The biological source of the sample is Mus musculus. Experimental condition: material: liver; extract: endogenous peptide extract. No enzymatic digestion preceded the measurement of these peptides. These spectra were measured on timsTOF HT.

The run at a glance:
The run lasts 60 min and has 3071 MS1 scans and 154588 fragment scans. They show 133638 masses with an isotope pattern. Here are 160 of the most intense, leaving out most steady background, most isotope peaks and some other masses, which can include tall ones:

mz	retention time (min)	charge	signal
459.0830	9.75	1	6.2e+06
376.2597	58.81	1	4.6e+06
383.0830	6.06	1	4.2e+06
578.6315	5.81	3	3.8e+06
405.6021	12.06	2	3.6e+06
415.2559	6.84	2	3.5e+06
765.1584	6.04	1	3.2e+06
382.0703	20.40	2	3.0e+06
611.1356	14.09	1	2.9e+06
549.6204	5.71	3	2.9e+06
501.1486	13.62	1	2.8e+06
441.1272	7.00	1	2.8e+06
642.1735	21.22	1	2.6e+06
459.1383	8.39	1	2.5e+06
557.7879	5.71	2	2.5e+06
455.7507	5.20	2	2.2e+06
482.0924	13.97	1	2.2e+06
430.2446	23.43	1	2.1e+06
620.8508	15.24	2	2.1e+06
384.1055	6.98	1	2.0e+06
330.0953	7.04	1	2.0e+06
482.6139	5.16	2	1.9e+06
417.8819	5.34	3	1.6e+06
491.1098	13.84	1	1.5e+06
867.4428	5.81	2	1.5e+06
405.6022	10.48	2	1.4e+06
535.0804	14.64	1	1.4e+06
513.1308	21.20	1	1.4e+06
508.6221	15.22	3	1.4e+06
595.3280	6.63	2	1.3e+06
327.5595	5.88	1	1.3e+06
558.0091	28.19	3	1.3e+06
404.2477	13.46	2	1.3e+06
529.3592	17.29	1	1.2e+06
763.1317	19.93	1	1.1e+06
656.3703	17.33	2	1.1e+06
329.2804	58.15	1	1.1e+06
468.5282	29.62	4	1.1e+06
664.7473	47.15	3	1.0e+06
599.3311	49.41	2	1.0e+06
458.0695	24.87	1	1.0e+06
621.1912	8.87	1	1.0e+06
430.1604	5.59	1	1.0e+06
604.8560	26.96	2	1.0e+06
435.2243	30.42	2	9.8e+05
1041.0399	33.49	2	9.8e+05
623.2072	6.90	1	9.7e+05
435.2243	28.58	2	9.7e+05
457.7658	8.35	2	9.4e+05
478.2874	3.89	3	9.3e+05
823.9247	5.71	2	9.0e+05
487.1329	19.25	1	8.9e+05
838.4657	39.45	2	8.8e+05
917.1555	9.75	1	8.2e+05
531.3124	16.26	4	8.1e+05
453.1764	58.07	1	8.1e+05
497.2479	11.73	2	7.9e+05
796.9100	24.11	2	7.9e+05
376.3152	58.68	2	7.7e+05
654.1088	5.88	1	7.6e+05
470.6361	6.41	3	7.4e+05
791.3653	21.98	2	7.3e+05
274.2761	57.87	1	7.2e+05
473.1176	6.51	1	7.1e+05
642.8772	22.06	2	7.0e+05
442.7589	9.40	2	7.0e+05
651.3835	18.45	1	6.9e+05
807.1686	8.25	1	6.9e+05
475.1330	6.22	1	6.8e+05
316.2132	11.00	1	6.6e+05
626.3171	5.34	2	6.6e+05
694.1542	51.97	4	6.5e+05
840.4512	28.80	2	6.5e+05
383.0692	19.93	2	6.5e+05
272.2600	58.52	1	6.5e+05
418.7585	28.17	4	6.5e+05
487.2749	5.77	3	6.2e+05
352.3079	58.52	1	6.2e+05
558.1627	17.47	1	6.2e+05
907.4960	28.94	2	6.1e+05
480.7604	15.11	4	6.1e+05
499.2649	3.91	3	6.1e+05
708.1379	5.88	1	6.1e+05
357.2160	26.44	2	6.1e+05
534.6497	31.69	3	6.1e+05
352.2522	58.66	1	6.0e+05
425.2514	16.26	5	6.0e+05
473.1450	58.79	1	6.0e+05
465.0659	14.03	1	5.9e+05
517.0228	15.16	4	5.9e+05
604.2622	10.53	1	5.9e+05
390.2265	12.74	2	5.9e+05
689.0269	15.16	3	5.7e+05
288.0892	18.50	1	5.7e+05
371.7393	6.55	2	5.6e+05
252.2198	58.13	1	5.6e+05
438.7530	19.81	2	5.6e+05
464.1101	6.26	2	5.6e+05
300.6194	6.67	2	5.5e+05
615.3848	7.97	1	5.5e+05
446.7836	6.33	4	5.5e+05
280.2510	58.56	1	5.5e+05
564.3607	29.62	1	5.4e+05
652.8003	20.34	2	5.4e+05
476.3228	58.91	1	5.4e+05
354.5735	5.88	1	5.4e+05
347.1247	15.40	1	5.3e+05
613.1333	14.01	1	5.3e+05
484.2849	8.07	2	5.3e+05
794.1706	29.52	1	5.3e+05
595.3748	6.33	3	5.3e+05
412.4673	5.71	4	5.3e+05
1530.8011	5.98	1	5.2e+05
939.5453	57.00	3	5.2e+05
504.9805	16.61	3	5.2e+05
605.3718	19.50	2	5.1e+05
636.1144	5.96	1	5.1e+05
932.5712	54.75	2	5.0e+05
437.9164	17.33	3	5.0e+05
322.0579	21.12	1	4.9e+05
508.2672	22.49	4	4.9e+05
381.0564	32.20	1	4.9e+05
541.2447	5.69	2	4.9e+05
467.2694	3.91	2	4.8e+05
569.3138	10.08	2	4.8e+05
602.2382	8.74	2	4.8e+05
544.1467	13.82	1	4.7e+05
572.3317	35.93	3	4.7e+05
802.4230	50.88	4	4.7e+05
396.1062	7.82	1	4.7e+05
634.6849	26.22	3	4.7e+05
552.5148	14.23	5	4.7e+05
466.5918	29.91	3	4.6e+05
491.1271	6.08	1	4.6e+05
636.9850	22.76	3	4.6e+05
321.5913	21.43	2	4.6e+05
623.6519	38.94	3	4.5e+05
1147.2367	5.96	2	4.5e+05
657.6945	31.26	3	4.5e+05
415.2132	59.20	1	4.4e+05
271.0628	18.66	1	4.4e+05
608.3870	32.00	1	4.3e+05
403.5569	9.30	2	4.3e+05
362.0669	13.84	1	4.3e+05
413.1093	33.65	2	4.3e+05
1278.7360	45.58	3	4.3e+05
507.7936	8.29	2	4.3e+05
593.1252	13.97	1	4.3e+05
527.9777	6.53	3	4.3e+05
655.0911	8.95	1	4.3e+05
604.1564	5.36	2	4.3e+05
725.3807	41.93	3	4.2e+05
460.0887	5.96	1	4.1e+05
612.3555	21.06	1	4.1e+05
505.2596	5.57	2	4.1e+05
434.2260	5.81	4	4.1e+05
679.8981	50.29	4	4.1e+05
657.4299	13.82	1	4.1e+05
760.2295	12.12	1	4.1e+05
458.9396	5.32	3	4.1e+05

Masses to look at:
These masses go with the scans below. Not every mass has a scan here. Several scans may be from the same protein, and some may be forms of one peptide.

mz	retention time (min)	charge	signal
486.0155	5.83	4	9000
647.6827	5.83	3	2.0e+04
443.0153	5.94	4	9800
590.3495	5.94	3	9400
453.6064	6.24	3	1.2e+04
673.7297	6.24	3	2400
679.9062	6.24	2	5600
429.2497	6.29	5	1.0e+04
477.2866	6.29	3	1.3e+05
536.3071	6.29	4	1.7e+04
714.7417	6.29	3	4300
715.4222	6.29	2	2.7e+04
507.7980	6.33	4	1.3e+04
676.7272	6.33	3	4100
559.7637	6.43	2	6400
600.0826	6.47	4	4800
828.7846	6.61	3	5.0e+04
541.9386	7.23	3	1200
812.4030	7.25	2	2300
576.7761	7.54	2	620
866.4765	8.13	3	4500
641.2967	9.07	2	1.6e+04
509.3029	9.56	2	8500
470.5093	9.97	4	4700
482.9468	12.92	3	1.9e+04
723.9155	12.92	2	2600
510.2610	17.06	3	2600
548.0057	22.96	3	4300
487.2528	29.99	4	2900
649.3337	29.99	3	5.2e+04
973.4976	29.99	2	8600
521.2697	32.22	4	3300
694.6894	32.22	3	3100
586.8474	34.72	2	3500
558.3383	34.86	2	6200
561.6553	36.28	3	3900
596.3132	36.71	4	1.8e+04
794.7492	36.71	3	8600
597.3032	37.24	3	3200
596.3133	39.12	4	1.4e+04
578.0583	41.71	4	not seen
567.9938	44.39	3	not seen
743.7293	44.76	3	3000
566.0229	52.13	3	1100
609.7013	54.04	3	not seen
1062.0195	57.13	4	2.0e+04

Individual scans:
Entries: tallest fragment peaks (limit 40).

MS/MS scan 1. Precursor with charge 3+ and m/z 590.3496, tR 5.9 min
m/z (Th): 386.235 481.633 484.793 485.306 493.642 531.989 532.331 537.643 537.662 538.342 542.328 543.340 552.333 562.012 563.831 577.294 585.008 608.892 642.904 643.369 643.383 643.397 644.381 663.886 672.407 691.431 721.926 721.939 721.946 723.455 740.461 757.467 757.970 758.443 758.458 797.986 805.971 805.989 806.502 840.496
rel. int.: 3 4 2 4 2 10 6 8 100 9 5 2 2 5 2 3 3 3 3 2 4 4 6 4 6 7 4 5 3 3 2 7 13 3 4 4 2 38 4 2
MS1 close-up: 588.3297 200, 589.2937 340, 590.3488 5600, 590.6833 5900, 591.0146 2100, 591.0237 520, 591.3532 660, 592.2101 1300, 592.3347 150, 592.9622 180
Ranking:
1. SAPAVQTKSKKTLAKPN: probable, 90%
Ions assigned:
- 386.24: y7(2+)
- 484.79: y9-H2O(2+)
- 537.66: y15(3+)
- 542.33: y5
- 563.83: b11(2+)
- 643.38: y6
- 663.89: y12-NH3(2+)
- 672.41: y12(2+)
- 721.94: y13(2+)
- 757.47: y14(2+)
- 805.99: y15(2+)

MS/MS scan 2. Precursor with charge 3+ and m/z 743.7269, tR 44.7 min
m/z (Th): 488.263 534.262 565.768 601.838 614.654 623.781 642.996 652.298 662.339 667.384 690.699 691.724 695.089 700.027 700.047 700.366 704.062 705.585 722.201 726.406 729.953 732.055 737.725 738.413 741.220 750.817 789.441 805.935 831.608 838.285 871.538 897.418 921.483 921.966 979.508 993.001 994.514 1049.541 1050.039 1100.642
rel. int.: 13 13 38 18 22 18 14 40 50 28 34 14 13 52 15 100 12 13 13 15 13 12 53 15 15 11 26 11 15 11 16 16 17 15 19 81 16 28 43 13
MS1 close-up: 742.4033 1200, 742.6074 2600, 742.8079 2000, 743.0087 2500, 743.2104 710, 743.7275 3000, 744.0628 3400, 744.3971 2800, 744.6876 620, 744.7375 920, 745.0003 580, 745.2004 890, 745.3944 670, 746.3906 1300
Ranking:
1. GTSYKDLMPHDLARAALSGLL: probable, 90%
Ions assigned:
- 565.77: b10(2+)
- 652.30: b6
- 667.38: y13(2+)
- 737.73: p-H2O(3+)
- 789.44: y15(2+)
- 871.54: y9
- 993.00: b19(2+)
- 1049.54: b20(2+)
- 1050.04: b20(2+) M+1

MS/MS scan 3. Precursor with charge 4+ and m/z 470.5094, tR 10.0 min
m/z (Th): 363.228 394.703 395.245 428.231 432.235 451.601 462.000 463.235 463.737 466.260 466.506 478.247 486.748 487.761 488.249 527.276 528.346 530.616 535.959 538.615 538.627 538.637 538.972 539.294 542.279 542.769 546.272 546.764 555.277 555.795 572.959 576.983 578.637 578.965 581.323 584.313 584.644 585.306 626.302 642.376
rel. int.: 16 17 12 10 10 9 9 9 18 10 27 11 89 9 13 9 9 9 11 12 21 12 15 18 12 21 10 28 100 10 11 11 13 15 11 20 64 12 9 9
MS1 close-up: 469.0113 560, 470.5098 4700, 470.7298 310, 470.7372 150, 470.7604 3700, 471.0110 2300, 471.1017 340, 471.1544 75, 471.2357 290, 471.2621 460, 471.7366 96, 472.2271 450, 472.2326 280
Ranking:
1. KFRLPQPSSGRESPRH: possible, 60%
2. another sequence or form: possible, 40%
Ions assigned:
- 463.24: y8(2+)
- 478.25: y4-H2O
- 546.27: y10-H2O(2+)
- 546.76: y10-NH3(2+)
- 555.28: y10(2+)
- 584.31: y15(3+)

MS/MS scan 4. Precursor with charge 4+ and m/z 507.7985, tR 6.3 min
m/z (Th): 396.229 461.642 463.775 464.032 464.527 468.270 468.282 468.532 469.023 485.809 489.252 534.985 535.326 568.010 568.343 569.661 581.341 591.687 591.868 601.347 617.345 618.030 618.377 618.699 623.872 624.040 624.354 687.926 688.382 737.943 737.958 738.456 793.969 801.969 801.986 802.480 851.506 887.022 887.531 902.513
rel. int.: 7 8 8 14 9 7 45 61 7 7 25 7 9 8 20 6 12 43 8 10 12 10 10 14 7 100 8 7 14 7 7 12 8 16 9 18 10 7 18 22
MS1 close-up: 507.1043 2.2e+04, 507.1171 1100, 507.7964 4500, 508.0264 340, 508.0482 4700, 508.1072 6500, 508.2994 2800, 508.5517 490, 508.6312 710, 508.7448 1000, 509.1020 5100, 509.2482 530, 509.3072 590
Against scan 1, the neutral mass is about 259.14 Da heavier. Moved by the same mass, divided by the ion's charge: scan 1's y6 to 902.51 (y8 here), y12(2+) to 801.97 (y14(2+) here), y13(2+) to 851.51 (y15(2+) here), y14(2+) to 887.02 (y16(2+) here), y15(3+) to 624.04 (y17(3+) here).
Ranking:
1. SAPAVQTKSKKTLAKPNMK: confident, 99%
Ions assigned:
- 468.28: y17(4+)
- 468.53: y17(4+) M+1
- 489.25: y4
- 534.99: y14(3+)
- 568.01: y15(3+)
- 591.69: y16(3+)
- 617.35: y5
- 624.04: y17(3+)
- 688.38: y6
- 737.94: y13(2+)
- 801.97: y14(2+)
- 851.51: y15(2+)
- 887.02: y16(2+)
- 902.51: y8

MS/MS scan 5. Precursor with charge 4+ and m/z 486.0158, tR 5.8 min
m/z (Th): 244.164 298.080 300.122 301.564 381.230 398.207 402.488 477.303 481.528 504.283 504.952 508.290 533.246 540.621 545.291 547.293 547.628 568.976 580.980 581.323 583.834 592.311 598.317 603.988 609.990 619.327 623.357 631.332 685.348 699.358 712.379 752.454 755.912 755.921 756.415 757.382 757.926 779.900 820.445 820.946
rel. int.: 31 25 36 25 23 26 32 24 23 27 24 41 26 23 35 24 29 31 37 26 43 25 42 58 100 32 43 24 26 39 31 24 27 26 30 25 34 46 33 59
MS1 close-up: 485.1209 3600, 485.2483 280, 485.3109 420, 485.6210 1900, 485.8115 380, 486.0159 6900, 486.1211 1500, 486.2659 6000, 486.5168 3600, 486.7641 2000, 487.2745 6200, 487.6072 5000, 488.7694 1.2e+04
Ranking:
1. LSTESEKSAKEKELHPK: confident, 99%
Ions assigned:
- 244.16: y2
- 381.23: y3
- 504.28: y13(3+)
- 508.29: int KELH
- 547.29: y14(3+)
- 547.63: y14(3+) M+1
- 580.98: y15(3+)
- 583.83: y10(2+)
- 609.99: y16(3+)
- 623.36: y5
- 755.91: y13(2+)
- 756.42: y13(2+) M+1
- 757.38: b7-H2O
- 820.45: y14(2+)
- 820.95: y14(2+) M+1

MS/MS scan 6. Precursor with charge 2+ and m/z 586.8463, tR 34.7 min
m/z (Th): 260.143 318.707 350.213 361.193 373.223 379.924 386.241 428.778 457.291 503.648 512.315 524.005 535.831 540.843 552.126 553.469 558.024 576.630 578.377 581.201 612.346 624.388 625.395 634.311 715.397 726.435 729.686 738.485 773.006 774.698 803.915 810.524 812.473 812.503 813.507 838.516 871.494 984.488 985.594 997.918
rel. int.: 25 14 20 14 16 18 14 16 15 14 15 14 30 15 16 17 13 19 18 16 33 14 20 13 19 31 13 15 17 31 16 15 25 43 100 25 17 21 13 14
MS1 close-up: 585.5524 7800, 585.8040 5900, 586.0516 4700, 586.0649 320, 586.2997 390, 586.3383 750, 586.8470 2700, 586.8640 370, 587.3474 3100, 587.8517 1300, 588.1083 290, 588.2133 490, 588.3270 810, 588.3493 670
Ranking:
1. MKTPWKVLLG: probable, 90%
Ions assigned:
- 260.14: b2
- 361.19: b3
- 512.32: y9-H2O(2+)
- 812.50: y7
- 871.49: b7

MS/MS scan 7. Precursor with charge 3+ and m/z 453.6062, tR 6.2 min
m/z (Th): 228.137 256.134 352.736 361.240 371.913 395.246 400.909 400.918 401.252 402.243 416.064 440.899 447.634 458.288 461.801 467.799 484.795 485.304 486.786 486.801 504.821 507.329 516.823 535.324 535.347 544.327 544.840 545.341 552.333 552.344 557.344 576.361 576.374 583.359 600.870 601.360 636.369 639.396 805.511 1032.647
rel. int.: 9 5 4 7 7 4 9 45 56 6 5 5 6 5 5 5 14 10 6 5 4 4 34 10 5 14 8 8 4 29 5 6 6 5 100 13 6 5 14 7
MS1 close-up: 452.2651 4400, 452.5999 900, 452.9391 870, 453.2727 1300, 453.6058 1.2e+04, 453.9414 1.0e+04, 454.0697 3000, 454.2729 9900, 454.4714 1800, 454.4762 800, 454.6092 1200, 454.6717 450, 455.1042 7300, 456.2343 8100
Compared with scan 1, this peptide measures about 410.23 Da lighter. Moved by the same mass, divided by the ion's charge: scan 1's y13(2+) to 516.82 (y9(2+) here), y14(2+) to 552.34 (y10(2+) here), y15(2+) to 600.87 (y11(2+) here), y15(3+) to 400.92 (y11(3+) here).
Ranking:
1. SAPAVQTKSKKTL: confident, 99%
Ions assigned:
- 228.14: a3
- 352.74: y6(2+)
- 361.24: y3
- 400.92: y11(3+)
- 401.25: y11(3+) M+1
- 458.29: y8-H2O(2+)
- 516.82: y9(2+)
- 552.34: y10(2+)
- 576.37: y5
- 600.87: y11(2+)
- 805.51: y7
- 1032.65: y9

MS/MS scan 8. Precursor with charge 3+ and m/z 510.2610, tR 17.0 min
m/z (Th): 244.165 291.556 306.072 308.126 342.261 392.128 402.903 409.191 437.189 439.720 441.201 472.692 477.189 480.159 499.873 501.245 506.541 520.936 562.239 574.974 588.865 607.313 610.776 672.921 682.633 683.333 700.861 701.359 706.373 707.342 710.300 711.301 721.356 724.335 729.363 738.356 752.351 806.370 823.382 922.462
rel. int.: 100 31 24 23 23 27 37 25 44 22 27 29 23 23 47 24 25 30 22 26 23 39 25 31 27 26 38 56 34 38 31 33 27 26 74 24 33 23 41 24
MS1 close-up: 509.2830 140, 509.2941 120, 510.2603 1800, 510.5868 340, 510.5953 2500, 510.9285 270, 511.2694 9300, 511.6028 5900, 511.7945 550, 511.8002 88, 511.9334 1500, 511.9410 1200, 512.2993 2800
Ranking:
1. AGGQGHAMIVEAYPK: probable, 90%
Ions assigned:
- 244.17: y2
- 562.24: b7-NH3
- 607.31: y5
- 700.86: y13(2+)
- 701.36: y13(2+) M+1
- 706.37: y6
- 710.30: b8
- 729.36: y14(2+)
- 806.37: b9-NH3
- 823.38: b9
- 922.46: b10

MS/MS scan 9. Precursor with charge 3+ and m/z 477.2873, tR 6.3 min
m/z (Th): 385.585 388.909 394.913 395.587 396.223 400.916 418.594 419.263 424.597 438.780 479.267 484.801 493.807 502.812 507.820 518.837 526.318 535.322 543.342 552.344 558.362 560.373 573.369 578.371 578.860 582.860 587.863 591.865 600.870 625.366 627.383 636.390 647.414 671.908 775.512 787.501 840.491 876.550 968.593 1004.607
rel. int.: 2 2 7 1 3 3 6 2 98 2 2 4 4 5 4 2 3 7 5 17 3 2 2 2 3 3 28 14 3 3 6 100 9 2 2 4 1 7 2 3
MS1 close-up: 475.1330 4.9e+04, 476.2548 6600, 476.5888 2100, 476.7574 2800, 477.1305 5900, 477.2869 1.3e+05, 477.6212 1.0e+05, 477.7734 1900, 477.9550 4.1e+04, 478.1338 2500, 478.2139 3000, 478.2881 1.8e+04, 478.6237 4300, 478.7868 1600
Compared with scan 7, this peptide measures about 71.04 Da heavier. Moved by the same mass, divided by the ion's charge: that scan's y5 to 647.41 (y6 here), y7 to 876.55 (y8 here), y9(2+) to 552.34 (y10(2+) here), y10(2+) to 587.86 (y11(2+) here), y11(2+) to 636.39 (y12(2+) here).
Ranking:
1. SAPAVQTKSKKTLA: confident, 99%
Ions assigned:
- 396.22: int PAVQ
- 424.60: y12(3+)
- 438.78: y8(2+)
- 493.81: y9-H2O(2+)
- 502.81: y9(2+)
- 543.34: y5-NH3
- 552.34: y10(2+)
- 560.37: y5
- 578.86: y11-H2O(2+)
- 587.86: y11(2+)
- 625.37: int PAVQTK
- 627.38: y12-H2O(2+)
- 636.39: y12(2+)
- 647.41: y6
- 671.91: y13(2+)
- 775.51: y7
- 876.55: y8
- 1004.61: y9

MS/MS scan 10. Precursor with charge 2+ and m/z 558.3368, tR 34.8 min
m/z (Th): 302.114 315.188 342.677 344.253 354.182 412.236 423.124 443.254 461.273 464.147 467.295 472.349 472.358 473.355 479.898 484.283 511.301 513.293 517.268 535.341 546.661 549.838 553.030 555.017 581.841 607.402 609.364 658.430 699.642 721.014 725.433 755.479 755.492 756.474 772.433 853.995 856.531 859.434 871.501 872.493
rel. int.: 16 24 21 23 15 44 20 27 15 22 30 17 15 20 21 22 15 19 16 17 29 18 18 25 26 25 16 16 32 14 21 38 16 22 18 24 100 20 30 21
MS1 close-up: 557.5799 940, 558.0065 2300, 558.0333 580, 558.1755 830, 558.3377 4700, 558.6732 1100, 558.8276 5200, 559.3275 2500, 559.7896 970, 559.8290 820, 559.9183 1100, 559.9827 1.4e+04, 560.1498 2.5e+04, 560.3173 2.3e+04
Ranking:
1. MKTPWKVLL: confident, 99%
Ions assigned:
- 344.25: y3
- 412.24: int PWK
- 472.35: y4
- 484.28: b8-NH3(2+)
- 511.30: int PWKV
- 658.43: y5
- 755.48: y6
- 856.53: y7

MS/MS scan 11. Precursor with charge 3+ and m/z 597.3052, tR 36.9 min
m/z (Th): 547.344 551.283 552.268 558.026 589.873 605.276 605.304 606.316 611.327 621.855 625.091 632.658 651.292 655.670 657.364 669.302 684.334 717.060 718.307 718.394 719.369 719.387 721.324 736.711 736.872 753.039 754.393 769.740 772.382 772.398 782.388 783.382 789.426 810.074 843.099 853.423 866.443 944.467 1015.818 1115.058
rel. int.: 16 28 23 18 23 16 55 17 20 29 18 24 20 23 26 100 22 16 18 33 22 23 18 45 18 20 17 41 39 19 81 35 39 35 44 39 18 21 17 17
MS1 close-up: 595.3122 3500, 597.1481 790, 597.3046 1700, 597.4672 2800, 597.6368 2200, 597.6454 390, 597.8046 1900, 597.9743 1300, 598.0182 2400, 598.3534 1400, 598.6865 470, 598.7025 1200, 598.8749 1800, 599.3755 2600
Ranking:
1. SPDLHTRHGAILACAEV: probable, 90%
Ions assigned:
- 605.30: y6
- 718.39: y7
- 736.87: b14(2+)
- 772.40: b15(2+)
- 789.43: y8
- 944.47: b8

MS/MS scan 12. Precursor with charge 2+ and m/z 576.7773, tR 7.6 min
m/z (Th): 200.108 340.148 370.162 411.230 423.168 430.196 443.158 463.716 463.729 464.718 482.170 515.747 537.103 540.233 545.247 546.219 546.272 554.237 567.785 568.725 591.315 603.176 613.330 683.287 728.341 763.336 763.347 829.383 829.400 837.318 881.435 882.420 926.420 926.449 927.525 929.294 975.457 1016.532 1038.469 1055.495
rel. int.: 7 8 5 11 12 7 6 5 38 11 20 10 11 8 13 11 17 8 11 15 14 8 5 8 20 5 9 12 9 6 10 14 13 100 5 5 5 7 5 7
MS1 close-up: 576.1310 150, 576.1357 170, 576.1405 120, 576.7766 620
Ranking:
1. PEPTDTTTYK: confident, 99%
Ions assigned:
- 411.23: y3
- 463.73: y8(2+)
- 540.23: b5
- 613.33: y5
- 728.34: y6
- 829.40: y7
- 926.45: y8
- 1038.47: y9-NH3
- 1055.50: y9

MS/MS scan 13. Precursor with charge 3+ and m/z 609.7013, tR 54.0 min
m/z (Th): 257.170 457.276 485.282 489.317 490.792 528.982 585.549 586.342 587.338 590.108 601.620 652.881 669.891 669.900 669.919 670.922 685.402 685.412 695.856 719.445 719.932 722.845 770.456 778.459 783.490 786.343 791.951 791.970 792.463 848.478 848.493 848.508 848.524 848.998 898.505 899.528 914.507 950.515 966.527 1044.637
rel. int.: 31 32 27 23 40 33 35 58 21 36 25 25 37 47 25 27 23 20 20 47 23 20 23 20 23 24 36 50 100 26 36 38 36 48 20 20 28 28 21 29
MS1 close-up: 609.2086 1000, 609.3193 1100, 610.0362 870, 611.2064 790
Ranking:
1. MKNIVVVEGVRIPFLL: probable, 90%
Ions assigned:
- 489.32: y4
- 586.34: b5
- 669.90: b12(2+)
- 670.92: y12(2+)
- 685.40: b6
- 791.95: b14(2+)
- 848.51: b15(2+)
- 848.52: y15(2+)

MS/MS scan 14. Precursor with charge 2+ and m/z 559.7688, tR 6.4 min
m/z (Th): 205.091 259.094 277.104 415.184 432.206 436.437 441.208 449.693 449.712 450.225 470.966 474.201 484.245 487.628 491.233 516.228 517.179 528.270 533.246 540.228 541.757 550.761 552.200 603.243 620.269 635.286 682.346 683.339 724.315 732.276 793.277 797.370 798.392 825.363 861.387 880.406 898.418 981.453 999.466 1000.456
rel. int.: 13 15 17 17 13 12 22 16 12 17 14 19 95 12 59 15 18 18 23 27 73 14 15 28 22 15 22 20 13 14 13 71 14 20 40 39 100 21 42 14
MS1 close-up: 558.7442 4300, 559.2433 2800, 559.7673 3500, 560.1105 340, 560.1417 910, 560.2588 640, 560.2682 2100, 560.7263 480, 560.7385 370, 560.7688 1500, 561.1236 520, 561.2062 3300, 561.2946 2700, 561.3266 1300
Ranking:
1. KEPEPTDTTT: confident, 99%
Ions assigned:
- 415.18: int PTDT
- 449.71: b8(2+)
- 484.25: b4
- 491.23: b9-H2O(2+)
- 516.23: int PTDTT
- 540.23: int PEPTD
- 550.76: p-H2O(2+)
- 635.29: y6
- 682.35: b6
- 797.37: b7
- 861.39: y8
- 880.41: b8-H2O
- 898.42: b8
- 981.45: b9-H2O
- 999.47: b9

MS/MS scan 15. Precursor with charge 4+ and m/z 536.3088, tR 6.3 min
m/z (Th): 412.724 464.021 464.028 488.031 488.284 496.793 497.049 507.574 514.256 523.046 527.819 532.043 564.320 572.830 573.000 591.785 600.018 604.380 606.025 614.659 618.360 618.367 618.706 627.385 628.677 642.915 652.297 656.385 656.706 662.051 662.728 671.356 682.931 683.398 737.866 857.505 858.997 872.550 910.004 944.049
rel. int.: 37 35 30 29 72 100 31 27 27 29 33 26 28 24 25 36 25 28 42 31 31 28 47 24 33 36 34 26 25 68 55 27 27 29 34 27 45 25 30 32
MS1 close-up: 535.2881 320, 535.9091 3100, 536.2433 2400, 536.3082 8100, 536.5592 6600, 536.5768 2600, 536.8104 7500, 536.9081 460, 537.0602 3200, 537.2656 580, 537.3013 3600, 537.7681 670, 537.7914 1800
Against scan 4, this peptide measures about 114.04 Da heavier. Shifted by that mass, divided by the ion's charge: scan 4's y14(2+) to 859.00 (y15(2+) here), y14(3+) to 573.00 (y15(3+) here), y15(3+) to 606.03 (y16(3+) here), y16(2+) to 944.05 (y17(2+) here), y17(3+) to 662.05 (y18(3+) here).
Ranking:
1. SAPAVQTKSKKTLAKPNMKN: probable, 90%
Ions assigned:
- 496.79: y18(4+)
- 564.32: y10-NH3(2+)
- 572.83: y10(2+)
- 573.00: y15(3+)
- 606.03: y16(3+)
- 662.05: y18(3+)
- 859.00: y15(2+)
- 944.05: y17(2+)

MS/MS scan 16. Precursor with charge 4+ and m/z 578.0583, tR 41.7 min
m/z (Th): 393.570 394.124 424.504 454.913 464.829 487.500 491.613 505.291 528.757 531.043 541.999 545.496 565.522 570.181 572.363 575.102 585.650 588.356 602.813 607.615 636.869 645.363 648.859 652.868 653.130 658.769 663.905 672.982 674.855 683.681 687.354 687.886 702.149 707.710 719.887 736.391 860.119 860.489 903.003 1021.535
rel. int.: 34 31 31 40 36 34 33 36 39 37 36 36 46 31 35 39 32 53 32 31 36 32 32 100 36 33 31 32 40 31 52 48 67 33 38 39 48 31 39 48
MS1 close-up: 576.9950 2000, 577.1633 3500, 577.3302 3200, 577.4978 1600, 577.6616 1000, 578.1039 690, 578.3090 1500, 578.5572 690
Ranking: not identified

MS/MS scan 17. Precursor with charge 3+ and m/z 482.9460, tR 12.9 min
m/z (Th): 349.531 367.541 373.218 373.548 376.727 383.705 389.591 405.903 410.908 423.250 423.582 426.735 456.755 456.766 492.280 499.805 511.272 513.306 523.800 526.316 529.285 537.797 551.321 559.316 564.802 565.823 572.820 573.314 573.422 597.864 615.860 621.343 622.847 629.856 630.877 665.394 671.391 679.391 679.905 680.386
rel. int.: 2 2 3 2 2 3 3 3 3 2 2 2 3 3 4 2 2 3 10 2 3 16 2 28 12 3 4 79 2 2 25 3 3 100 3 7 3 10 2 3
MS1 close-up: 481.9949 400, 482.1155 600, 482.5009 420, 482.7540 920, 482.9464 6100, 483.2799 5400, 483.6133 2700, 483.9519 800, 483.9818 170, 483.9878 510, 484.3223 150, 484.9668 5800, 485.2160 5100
Ranking:
1. RLRKDGGQYALVA: probable, 90%
Ions assigned:
- 511.27: y10(2+)
- 529.29: b9-NH3(2+)
- 537.80: b9(2+)
- 564.80: b10-NH3(2+)
- 573.31: b10(2+)
- 621.34: b11-NH3(2+)
- 629.86: b11(2+)
- 679.39: b12(2+)

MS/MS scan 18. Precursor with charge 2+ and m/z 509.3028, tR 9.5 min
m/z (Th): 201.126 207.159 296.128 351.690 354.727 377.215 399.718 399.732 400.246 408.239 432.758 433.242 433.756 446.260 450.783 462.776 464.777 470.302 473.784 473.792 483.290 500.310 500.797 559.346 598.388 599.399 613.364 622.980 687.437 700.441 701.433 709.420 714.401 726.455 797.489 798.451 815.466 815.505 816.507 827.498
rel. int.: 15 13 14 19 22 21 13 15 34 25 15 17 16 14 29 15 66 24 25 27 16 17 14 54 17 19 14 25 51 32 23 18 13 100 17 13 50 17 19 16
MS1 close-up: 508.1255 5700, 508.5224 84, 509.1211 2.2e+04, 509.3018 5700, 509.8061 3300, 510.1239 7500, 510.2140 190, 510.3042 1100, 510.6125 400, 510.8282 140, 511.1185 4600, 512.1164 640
Ranking:
1. TTQKKLDLA: confident, 99%
Ions assigned:
- 399.72: b7-NH3(2+)
- 408.24: b7(2+)
- 464.78: b8(2+)
- 470.30: int KLDL
- 559.35: y5
- 687.44: y6
- 700.44: b6
- 797.49: y7-H2O
- 798.45: b7-NH3
- 815.47: b7
- 815.51: y7

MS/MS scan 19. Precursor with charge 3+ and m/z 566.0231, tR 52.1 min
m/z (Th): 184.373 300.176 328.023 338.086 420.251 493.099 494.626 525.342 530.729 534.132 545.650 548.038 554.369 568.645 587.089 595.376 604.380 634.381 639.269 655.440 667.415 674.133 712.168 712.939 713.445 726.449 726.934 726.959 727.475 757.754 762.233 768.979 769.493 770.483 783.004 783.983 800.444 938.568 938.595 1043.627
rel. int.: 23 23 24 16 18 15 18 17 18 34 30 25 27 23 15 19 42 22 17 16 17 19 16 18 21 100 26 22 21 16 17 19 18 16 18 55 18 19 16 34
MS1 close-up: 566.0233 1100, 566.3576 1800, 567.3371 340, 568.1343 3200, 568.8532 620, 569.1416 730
Compared with scan 13, the neutral mass is about 131.03 Da lighter. Moved by the same mass, divided by the ion's charge: scan 13's b6 to 554.37 (b5 here), b12(2+) to 604.38 (b11(2+) here), b14(2+) to 726.45 (b13(2+) here).
Ranking:
1. KNIVVVEGVRIPFLL: confident, 99%
Ions assigned:
- 420.25: b8(2+)
- 554.37: b5
- 595.38: b11-H2O(2+)
- 604.38: b11(2+)
- 726.45: b13(2+)
- 727.48: y13(2+)
- 938.57: b9
- 1043.63: y9

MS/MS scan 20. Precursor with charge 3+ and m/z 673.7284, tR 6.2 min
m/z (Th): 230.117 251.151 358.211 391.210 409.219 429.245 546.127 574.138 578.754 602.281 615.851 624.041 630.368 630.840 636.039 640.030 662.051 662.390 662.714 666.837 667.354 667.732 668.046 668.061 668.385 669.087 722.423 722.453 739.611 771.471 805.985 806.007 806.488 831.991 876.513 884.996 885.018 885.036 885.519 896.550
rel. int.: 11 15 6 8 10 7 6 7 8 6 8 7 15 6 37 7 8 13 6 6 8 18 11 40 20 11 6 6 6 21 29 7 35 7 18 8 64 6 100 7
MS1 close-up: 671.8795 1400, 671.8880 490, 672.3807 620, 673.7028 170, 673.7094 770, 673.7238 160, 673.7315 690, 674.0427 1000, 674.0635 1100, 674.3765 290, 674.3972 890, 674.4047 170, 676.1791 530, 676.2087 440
Ranking:
1. LHSAPAVQTKSKKTLAKPN: probable, 90%
Ions assigned:
- 230.12: y2
- 251.15: b2
- 358.21: y3
- 391.21: b4-H2O
- 409.22: b4
- 429.25: y4
- 615.85: b12-H2O(2+)
- 636.04: y18(3+)
- 667.73: p-H2O(3+)
- 668.05: p-NH3(3+)
- 668.06: p-H2O(3+) M+1
- 668.39: p-NH3(3+) M+1
- 771.47: y7
- 805.99: y15(2+)
- 806.49: y15(2+) M+1
- 876.51: y17-NH3(2+)
- 885.02: y17(2+)
- 885.52: y17(2+) M+1

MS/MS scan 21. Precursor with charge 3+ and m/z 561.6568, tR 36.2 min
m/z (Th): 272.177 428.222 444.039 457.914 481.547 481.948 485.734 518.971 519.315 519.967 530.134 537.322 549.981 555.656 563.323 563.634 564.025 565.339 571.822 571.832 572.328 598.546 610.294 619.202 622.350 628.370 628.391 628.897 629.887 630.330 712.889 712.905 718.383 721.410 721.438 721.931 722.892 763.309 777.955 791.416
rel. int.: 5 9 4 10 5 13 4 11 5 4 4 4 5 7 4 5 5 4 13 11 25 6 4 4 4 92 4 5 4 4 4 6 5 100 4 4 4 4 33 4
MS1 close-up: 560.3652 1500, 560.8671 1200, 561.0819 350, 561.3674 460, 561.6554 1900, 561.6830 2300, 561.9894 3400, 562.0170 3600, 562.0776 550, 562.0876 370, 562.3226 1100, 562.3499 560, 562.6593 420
Ranking:
1. GALWLMNELRRVPK: probable, 90%
Ions assigned:
- 428.22: b4
- 518.97: y12(3+)
- 555.66: p-H2O(3+)
- 563.32: y9-NH3(2+)
- 571.83: y9(2+)
- 628.37: y10(2+)
- 712.89: y11-NH3(2+)
- 721.41: y11(2+)
- 777.96: y12(2+)

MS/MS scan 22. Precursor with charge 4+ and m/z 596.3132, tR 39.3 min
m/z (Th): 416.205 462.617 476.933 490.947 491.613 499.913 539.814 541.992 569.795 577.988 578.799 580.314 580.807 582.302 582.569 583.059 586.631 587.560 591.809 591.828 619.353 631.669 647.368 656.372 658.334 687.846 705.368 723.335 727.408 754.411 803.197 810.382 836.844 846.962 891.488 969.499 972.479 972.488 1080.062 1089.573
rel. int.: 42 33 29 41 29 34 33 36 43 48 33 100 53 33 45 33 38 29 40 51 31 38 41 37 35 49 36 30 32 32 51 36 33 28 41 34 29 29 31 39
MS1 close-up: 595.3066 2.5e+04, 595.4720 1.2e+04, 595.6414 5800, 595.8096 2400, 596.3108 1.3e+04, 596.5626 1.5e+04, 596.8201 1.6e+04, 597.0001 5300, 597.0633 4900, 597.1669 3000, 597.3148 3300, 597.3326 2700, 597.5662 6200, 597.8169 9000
Ranking:
1. GTSYKDLM[Oxidation]PHDLARAALSGLLH: possible, 60%
2. another sequence or form: possible, 40%
Ions assigned:
- 490.95: y14(3+)
- 580.31: p-CH4SO(4+)
- 591.81: p-H2O(4+)
- 705.37: b20(3+)
- 723.34: b13(2+)
- 727.41: y14-NH3(2+)
- 972.49: b18(2+)

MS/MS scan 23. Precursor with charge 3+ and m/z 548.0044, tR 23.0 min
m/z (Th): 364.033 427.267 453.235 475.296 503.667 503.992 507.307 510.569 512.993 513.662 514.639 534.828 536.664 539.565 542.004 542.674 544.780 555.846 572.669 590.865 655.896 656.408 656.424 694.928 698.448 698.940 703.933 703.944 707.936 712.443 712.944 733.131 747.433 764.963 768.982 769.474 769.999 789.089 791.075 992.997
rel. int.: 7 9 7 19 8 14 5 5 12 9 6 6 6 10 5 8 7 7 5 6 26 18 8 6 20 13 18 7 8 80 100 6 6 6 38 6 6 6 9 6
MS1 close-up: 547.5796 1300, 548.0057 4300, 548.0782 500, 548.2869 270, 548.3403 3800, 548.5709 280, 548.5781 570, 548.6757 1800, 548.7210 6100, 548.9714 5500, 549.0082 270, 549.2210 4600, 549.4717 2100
Ranking:
1. LNKAKTLGQRLSLLS: confident, 99%
Ions assigned:
- 427.27: b4
- 542.00: p-H2O(3+)
- 555.85: b10(2+)
- 655.90: b12(2+)
- 656.41: b6
- 698.94: y13-H2O(2+)
- 703.93: b13-NH3(2+)
- 707.94: y13(2+)
- 712.44: b13(2+)
- 712.94: b13(2+) M+1
- 764.96: y14(2+)
- 768.98: b14(2+)

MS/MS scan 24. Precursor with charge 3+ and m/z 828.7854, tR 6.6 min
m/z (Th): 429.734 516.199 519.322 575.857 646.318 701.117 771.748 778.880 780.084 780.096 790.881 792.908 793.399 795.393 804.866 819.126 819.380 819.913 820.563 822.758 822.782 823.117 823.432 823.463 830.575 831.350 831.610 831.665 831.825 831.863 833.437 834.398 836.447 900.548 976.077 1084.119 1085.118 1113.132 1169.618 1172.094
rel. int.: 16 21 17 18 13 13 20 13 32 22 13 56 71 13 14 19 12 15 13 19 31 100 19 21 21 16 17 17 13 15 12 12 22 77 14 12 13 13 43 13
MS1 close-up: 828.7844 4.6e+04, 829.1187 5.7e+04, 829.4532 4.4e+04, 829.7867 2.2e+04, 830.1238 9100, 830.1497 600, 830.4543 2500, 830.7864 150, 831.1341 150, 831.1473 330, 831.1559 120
Ranking:
1. STESEKSAKEKELHPKTQSVLK: possible, 60%
2. another sequence or form: possible, 40%
Ions assigned:
- 516.20: b5-H2O
- 519.32: y9(2+)
- 575.86: y10(2+)
- 792.91: b14(2+)
- 822.78: p-H2O(3+)
- 823.12: p-NH3(3+)
- 900.55: y8
- 976.08: y17(2+)
- 1084.12: y19(2+)
- 1169.62: b21(2+)

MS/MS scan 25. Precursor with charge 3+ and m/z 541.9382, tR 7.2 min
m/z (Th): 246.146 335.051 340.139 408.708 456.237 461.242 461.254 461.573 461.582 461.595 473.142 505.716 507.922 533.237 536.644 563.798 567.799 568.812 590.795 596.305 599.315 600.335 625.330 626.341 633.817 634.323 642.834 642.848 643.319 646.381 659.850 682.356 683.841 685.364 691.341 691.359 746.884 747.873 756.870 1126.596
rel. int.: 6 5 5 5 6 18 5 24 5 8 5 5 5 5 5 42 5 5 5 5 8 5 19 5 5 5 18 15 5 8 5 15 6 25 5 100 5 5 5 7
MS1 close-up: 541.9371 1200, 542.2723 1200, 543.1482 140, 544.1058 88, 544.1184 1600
Ranking:
1. [Acetyl]-AEPSAPESKHKSSLN: probable, 90%
Ions assigned:
- 246.15: y2
- 461.24: y13(3+)
- 461.57: y13(3+) M+1
- 563.80: y10(2+)
- 599.32: y11(2+)
- 634.32: y12-NH3(2+)
- 642.83: y12(2+)
- 682.36: y13-H2O(2+)
- 685.36: y6
- 691.36: y13(2+)
- 746.88: y14-H2O(2+)
- 1126.60: y10

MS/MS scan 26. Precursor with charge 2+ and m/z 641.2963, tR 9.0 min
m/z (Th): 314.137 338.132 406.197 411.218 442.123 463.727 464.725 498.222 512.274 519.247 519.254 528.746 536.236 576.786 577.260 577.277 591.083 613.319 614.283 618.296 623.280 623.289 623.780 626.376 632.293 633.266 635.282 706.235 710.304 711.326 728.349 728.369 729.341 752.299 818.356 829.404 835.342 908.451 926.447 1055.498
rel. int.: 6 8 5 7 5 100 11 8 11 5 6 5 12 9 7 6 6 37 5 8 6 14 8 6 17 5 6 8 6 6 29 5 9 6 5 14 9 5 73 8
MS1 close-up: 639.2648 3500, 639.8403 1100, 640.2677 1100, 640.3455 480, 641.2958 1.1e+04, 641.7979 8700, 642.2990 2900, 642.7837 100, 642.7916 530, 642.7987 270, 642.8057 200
Relative to scan 12, this peptide measures about 129.04 Da heavier. The peaks in common include scan 12's y5, y6, y7, y8, y8(2+) and y9.
Ranking:
1. EPEPTDTTTYK: confident, 99%
Ions assigned:
- 314.14: int PTD
- 338.13: b3-H2O
- 406.20: y7-H2O(2+)
- 411.22: y3
- 463.73: y8(2+)
- 512.27: y4
- 519.25: y9-H2O(2+)
- 536.24: b5-H2O
- 576.79: y10(2+)
- 613.32: y5
- 632.29: p-H2O(2+)
- 711.33: y6-NH3
- 728.35: y6
- 752.30: b7-H2O
- 829.40: y7
- 908.45: y8-H2O
- 926.45: y8
- 1055.50: y9

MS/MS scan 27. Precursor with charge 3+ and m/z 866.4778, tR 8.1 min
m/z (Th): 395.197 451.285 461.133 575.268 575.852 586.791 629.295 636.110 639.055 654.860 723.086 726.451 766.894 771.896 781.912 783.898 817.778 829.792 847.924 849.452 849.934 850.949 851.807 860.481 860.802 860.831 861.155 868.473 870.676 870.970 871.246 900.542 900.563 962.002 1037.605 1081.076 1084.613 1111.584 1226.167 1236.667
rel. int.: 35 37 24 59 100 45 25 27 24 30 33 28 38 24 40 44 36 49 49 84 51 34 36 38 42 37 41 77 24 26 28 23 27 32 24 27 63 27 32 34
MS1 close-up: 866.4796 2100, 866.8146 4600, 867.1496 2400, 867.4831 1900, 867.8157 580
Ranking:
1. LSTESEKSAKEKELHPKTQSVLK: possible, 60%
2. another sequence or form: possible, 40%
Ions assigned:
- 575.85: y10(2+)
- 586.79: b11-H2O(2+)
- 771.90: b14-H2O(2+)
- 849.45: b15(2+)
- 860.48: p-H2O(3+)
- 860.80: p-NH3(3+)
- 900.54: y8
- 962.00: b17(2+)
- 1037.61: y9
- 1111.58: b20-NH3(2+)
- 1226.17: b22(2+)

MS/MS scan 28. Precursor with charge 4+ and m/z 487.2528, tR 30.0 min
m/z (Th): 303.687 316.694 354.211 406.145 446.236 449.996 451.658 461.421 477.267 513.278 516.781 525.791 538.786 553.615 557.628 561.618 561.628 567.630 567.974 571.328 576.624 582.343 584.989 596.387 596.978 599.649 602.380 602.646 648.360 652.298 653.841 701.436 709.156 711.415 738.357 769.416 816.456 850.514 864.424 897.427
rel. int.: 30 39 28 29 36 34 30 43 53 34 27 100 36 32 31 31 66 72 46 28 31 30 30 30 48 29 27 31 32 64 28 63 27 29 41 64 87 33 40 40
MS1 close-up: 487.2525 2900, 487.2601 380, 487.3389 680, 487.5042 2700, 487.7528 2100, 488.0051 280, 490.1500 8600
Ranking:
1. GTSYKDLMPHDLARAALS: probable, 90%
Ions assigned:
- 477.27: y9(2+)
- 513.28: y14(3+)
- 516.78: y10-H2O(2+)
- 525.79: y10(2+)
- 567.63: y15(3+)
- 571.33: y6-NH3
- 576.62: b16(3+)
- 652.30: b6
- 701.44: y7
- 769.42: y14(2+)
- 816.46: y8
- 864.42: b16(2+)

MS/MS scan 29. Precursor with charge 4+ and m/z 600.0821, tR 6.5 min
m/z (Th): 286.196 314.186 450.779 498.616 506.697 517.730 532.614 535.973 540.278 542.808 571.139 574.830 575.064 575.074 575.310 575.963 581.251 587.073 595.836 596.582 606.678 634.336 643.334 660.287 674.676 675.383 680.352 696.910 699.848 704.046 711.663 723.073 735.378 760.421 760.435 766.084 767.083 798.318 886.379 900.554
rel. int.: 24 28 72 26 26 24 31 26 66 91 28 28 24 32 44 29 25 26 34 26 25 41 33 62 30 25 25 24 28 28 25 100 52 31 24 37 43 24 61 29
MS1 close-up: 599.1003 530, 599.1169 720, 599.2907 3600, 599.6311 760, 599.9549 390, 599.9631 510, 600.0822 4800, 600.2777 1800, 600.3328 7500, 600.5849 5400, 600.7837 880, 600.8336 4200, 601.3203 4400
Ranking:
1. TESEKSAKEKELHPKTQSVLK: possible, 60%
2. another sequence or form: possible, 40%
Ions assigned:
- 450.78: y8(2+)
- 680.35: b18(3+)
- 723.07: y19(3+)
- 760.42: y13-NH3(2+)
- 766.08: y20(3+)
- 900.55: y8

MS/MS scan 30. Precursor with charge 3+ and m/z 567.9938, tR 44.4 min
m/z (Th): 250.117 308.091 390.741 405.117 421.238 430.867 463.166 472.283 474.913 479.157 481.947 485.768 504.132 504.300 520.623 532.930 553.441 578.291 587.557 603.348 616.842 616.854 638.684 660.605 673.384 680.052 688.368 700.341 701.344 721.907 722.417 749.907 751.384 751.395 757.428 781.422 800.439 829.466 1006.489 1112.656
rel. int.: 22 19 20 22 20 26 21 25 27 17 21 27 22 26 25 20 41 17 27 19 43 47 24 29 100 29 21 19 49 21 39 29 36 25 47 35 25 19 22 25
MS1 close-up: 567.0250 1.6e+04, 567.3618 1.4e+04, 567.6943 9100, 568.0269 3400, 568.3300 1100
Ranking:
1. KFRLNFLSPELPAVA: probable, 90%
Ions assigned:
- 616.84: b10(2+)
- 673.38: b11(2+)
- 721.91: b12(2+)
- 757.43: b13(2+)

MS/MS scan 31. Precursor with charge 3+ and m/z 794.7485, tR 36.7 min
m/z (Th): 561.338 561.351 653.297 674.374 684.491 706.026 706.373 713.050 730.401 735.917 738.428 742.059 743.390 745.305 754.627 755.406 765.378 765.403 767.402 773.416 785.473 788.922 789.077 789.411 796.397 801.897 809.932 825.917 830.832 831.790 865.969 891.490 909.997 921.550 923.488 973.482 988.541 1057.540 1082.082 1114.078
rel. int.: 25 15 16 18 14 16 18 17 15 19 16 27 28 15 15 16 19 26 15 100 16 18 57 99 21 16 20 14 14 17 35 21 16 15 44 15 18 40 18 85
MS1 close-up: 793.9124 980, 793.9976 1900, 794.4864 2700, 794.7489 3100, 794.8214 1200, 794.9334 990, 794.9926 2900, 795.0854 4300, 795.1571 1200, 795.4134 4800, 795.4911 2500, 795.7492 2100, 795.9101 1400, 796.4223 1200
Ranking:
1. GTSYKDLM[Oxidation]PHDLARAALSGLLH: probable, 90%
Ions assigned:
- 561.34: y11(2+)
- 713.05: y19(3+)
- 735.92: y14(2+)
- 742.06: y20(3+)
- 765.38: b7
- 773.42: p-CH4SO(3+)
- 789.08: p-NH3(3+)
- 789.41: p-NH3(3+) M+1
- 865.97: y16(2+)
- 891.49: y17-CH4SO(2+)
- 923.49: y17(2+)
- 1057.54: b20(2+)
- 1114.08: b21(2+)

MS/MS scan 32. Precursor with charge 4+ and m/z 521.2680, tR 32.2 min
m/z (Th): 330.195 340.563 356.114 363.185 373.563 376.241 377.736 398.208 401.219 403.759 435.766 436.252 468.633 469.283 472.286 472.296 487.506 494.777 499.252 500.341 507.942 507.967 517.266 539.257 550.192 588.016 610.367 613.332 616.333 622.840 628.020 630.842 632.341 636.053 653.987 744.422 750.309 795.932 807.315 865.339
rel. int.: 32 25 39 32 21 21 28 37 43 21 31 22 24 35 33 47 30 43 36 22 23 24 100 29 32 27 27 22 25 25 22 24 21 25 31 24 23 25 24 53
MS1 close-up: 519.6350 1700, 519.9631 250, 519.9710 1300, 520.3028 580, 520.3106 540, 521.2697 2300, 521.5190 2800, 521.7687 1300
Ranking:
1. QDEGHLSDIVPFKVPGKDT: probable, 90%
Ions assigned:
- 356.11: b3-NH3
- 363.19: y3
- 472.30: int VPFK
- 494.78: y9(2+)
- 499.25: y5-H2O
- 517.27: y5
- 550.19: b5-NH3
- 616.33: y6
- 744.42: y7
- 750.31: b7-NH3
- 865.34: b8-NH3

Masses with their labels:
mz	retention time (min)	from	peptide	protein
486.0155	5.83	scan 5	LSTESEKSAKEKELHPK	Ndufv3
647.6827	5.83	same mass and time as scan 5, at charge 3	LSTESEKSAKEKELHPK	Ndufv3
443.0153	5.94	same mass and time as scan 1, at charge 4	SAPAVQTKSKKTLAKPN	Hadhb
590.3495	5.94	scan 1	SAPAVQTKSKKTLAKPN	Hadhb
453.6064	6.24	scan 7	SAPAVQTKSKKTL	Hadhb
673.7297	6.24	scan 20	LHSAPAVQTKSKKTLAKPN	Hadhb
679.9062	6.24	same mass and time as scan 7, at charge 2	SAPAVQTKSKKTL	Hadhb
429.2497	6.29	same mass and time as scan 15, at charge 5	SAPAVQTKSKKTLAKPNMKN	Hadhb
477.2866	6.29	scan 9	SAPAVQTKSKKTLA	Hadhb
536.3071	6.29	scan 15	SAPAVQTKSKKTLAKPNMKN	Hadhb
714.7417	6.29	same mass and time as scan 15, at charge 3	SAPAVQTKSKKTLAKPNMKN	Hadhb
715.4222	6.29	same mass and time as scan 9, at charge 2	SAPAVQTKSKKTLA	Hadhb
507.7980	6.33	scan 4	SAPAVQTKSKKTLAKPNMK	Hadhb
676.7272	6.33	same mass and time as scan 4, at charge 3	SAPAVQTKSKKTLAKPNMK	Hadhb
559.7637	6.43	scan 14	KEPEPTDTTT	Ndufv3
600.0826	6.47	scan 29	TESEKSAKEKELHPKTQSVLK (uncertain)	Ndufv3, if the peptide is right
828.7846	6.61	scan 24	STESEKSAKEKELHPKTQSVLK (uncertain)	Ndufv3, if the peptide is right
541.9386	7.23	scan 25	[Acetyl]-AEPSAPESKHKSSLN	Stt3b
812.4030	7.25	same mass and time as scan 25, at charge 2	[Acetyl]-AEPSAPESKHKSSLN	Stt3b
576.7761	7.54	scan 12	PEPTDTTTYK	Ndufv3
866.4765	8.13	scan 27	LSTESEKSAKEKELHPKTQSVLK (uncertain)	Ndufv3, if the peptide is right
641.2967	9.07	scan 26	EPEPTDTTTYK	Ndufv3
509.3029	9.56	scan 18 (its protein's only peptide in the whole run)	TTQKKLDLA	Mtln (rests on one peptide)
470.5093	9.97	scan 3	KFRLPQPSSGRESPRH (uncertain)	Ndufv3, if the peptide is right
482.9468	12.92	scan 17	RLRKDGGQYALVA	Hadhb
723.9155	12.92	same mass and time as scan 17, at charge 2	RLRKDGGQYALVA	Hadhb
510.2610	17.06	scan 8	AGGQGHAMIVEAYPK	Hadhb
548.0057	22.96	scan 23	LNKAKTLGQRLSLLS	Hadhb
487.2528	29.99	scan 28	GTSYKDLMPHDLARAALS	Hadhb
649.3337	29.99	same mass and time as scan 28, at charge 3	GTSYKDLMPHDLARAALS	Hadhb
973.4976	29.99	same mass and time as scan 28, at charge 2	GTSYKDLMPHDLARAALS	Hadhb
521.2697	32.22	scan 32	QDEGHLSDIVPFKVPGKDT	Hadhb
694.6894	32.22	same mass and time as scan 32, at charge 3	QDEGHLSDIVPFKVPGKDT	Hadhb
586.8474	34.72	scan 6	MKTPWKVLLG	Dpp4
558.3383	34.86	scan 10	MKTPWKVLL	Dpp4
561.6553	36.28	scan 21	GALWLMNELRRVPK	Cox15
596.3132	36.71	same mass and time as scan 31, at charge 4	GTSYKDLM[Oxidation]PHDLARAALSGLLH	Hadhb
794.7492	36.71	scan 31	GTSYKDLM[Oxidation]PHDLARAALSGLLH	Hadhb
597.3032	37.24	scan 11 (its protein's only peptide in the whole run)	SPDLHTRHGAILACAEV	Tbcd (rests on one peptide)
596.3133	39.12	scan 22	GTSYKDLM[Oxidation]PHDLARAALSGLLH (uncertain)	Hadhb, if the peptide is right
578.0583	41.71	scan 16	unlabelled	-
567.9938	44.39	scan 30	KFRLNFLSPELPAVA	Hadhb
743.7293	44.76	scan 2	GTSYKDLMPHDLARAALSGLL	Hadhb
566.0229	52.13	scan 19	KNIVVVEGVRIPFLL	Hadhb
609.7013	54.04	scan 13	MKNIVVVEGVRIPFLL	Hadhb
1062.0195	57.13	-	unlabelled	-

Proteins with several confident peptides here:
- Scans 1, 2, 4, 7, 8, 9, 13, 15, 17, 19, 20, 23, 28, 30, 31 and 32: 16 peptides of Trifunctional enzyme subunit beta, mitochondrial (Hadhb, Q99JY0). These scans cover residues 33-67, 69-90, 187-216, 257-275, 445-457 and 461-475 of its 475 residues. Scan 22 may belong here too.
- Scans 5, 12, 14 and 26: 4 peptides of NADH dehydrogenase [ubiquinone] flavoprotein 3, mitochondrial (Ndufv3, Q8BK30). These scans cover residues 35-51 and 57-68 of its 104 residues. Scans 3, 24, 27 and 29 may belong here too.
- Scans 6 and 10: 2 peptides of Dipeptidyl peptidase 4 (Dpp4, P28843). These scans cover residues 1-10 of its 760 residues.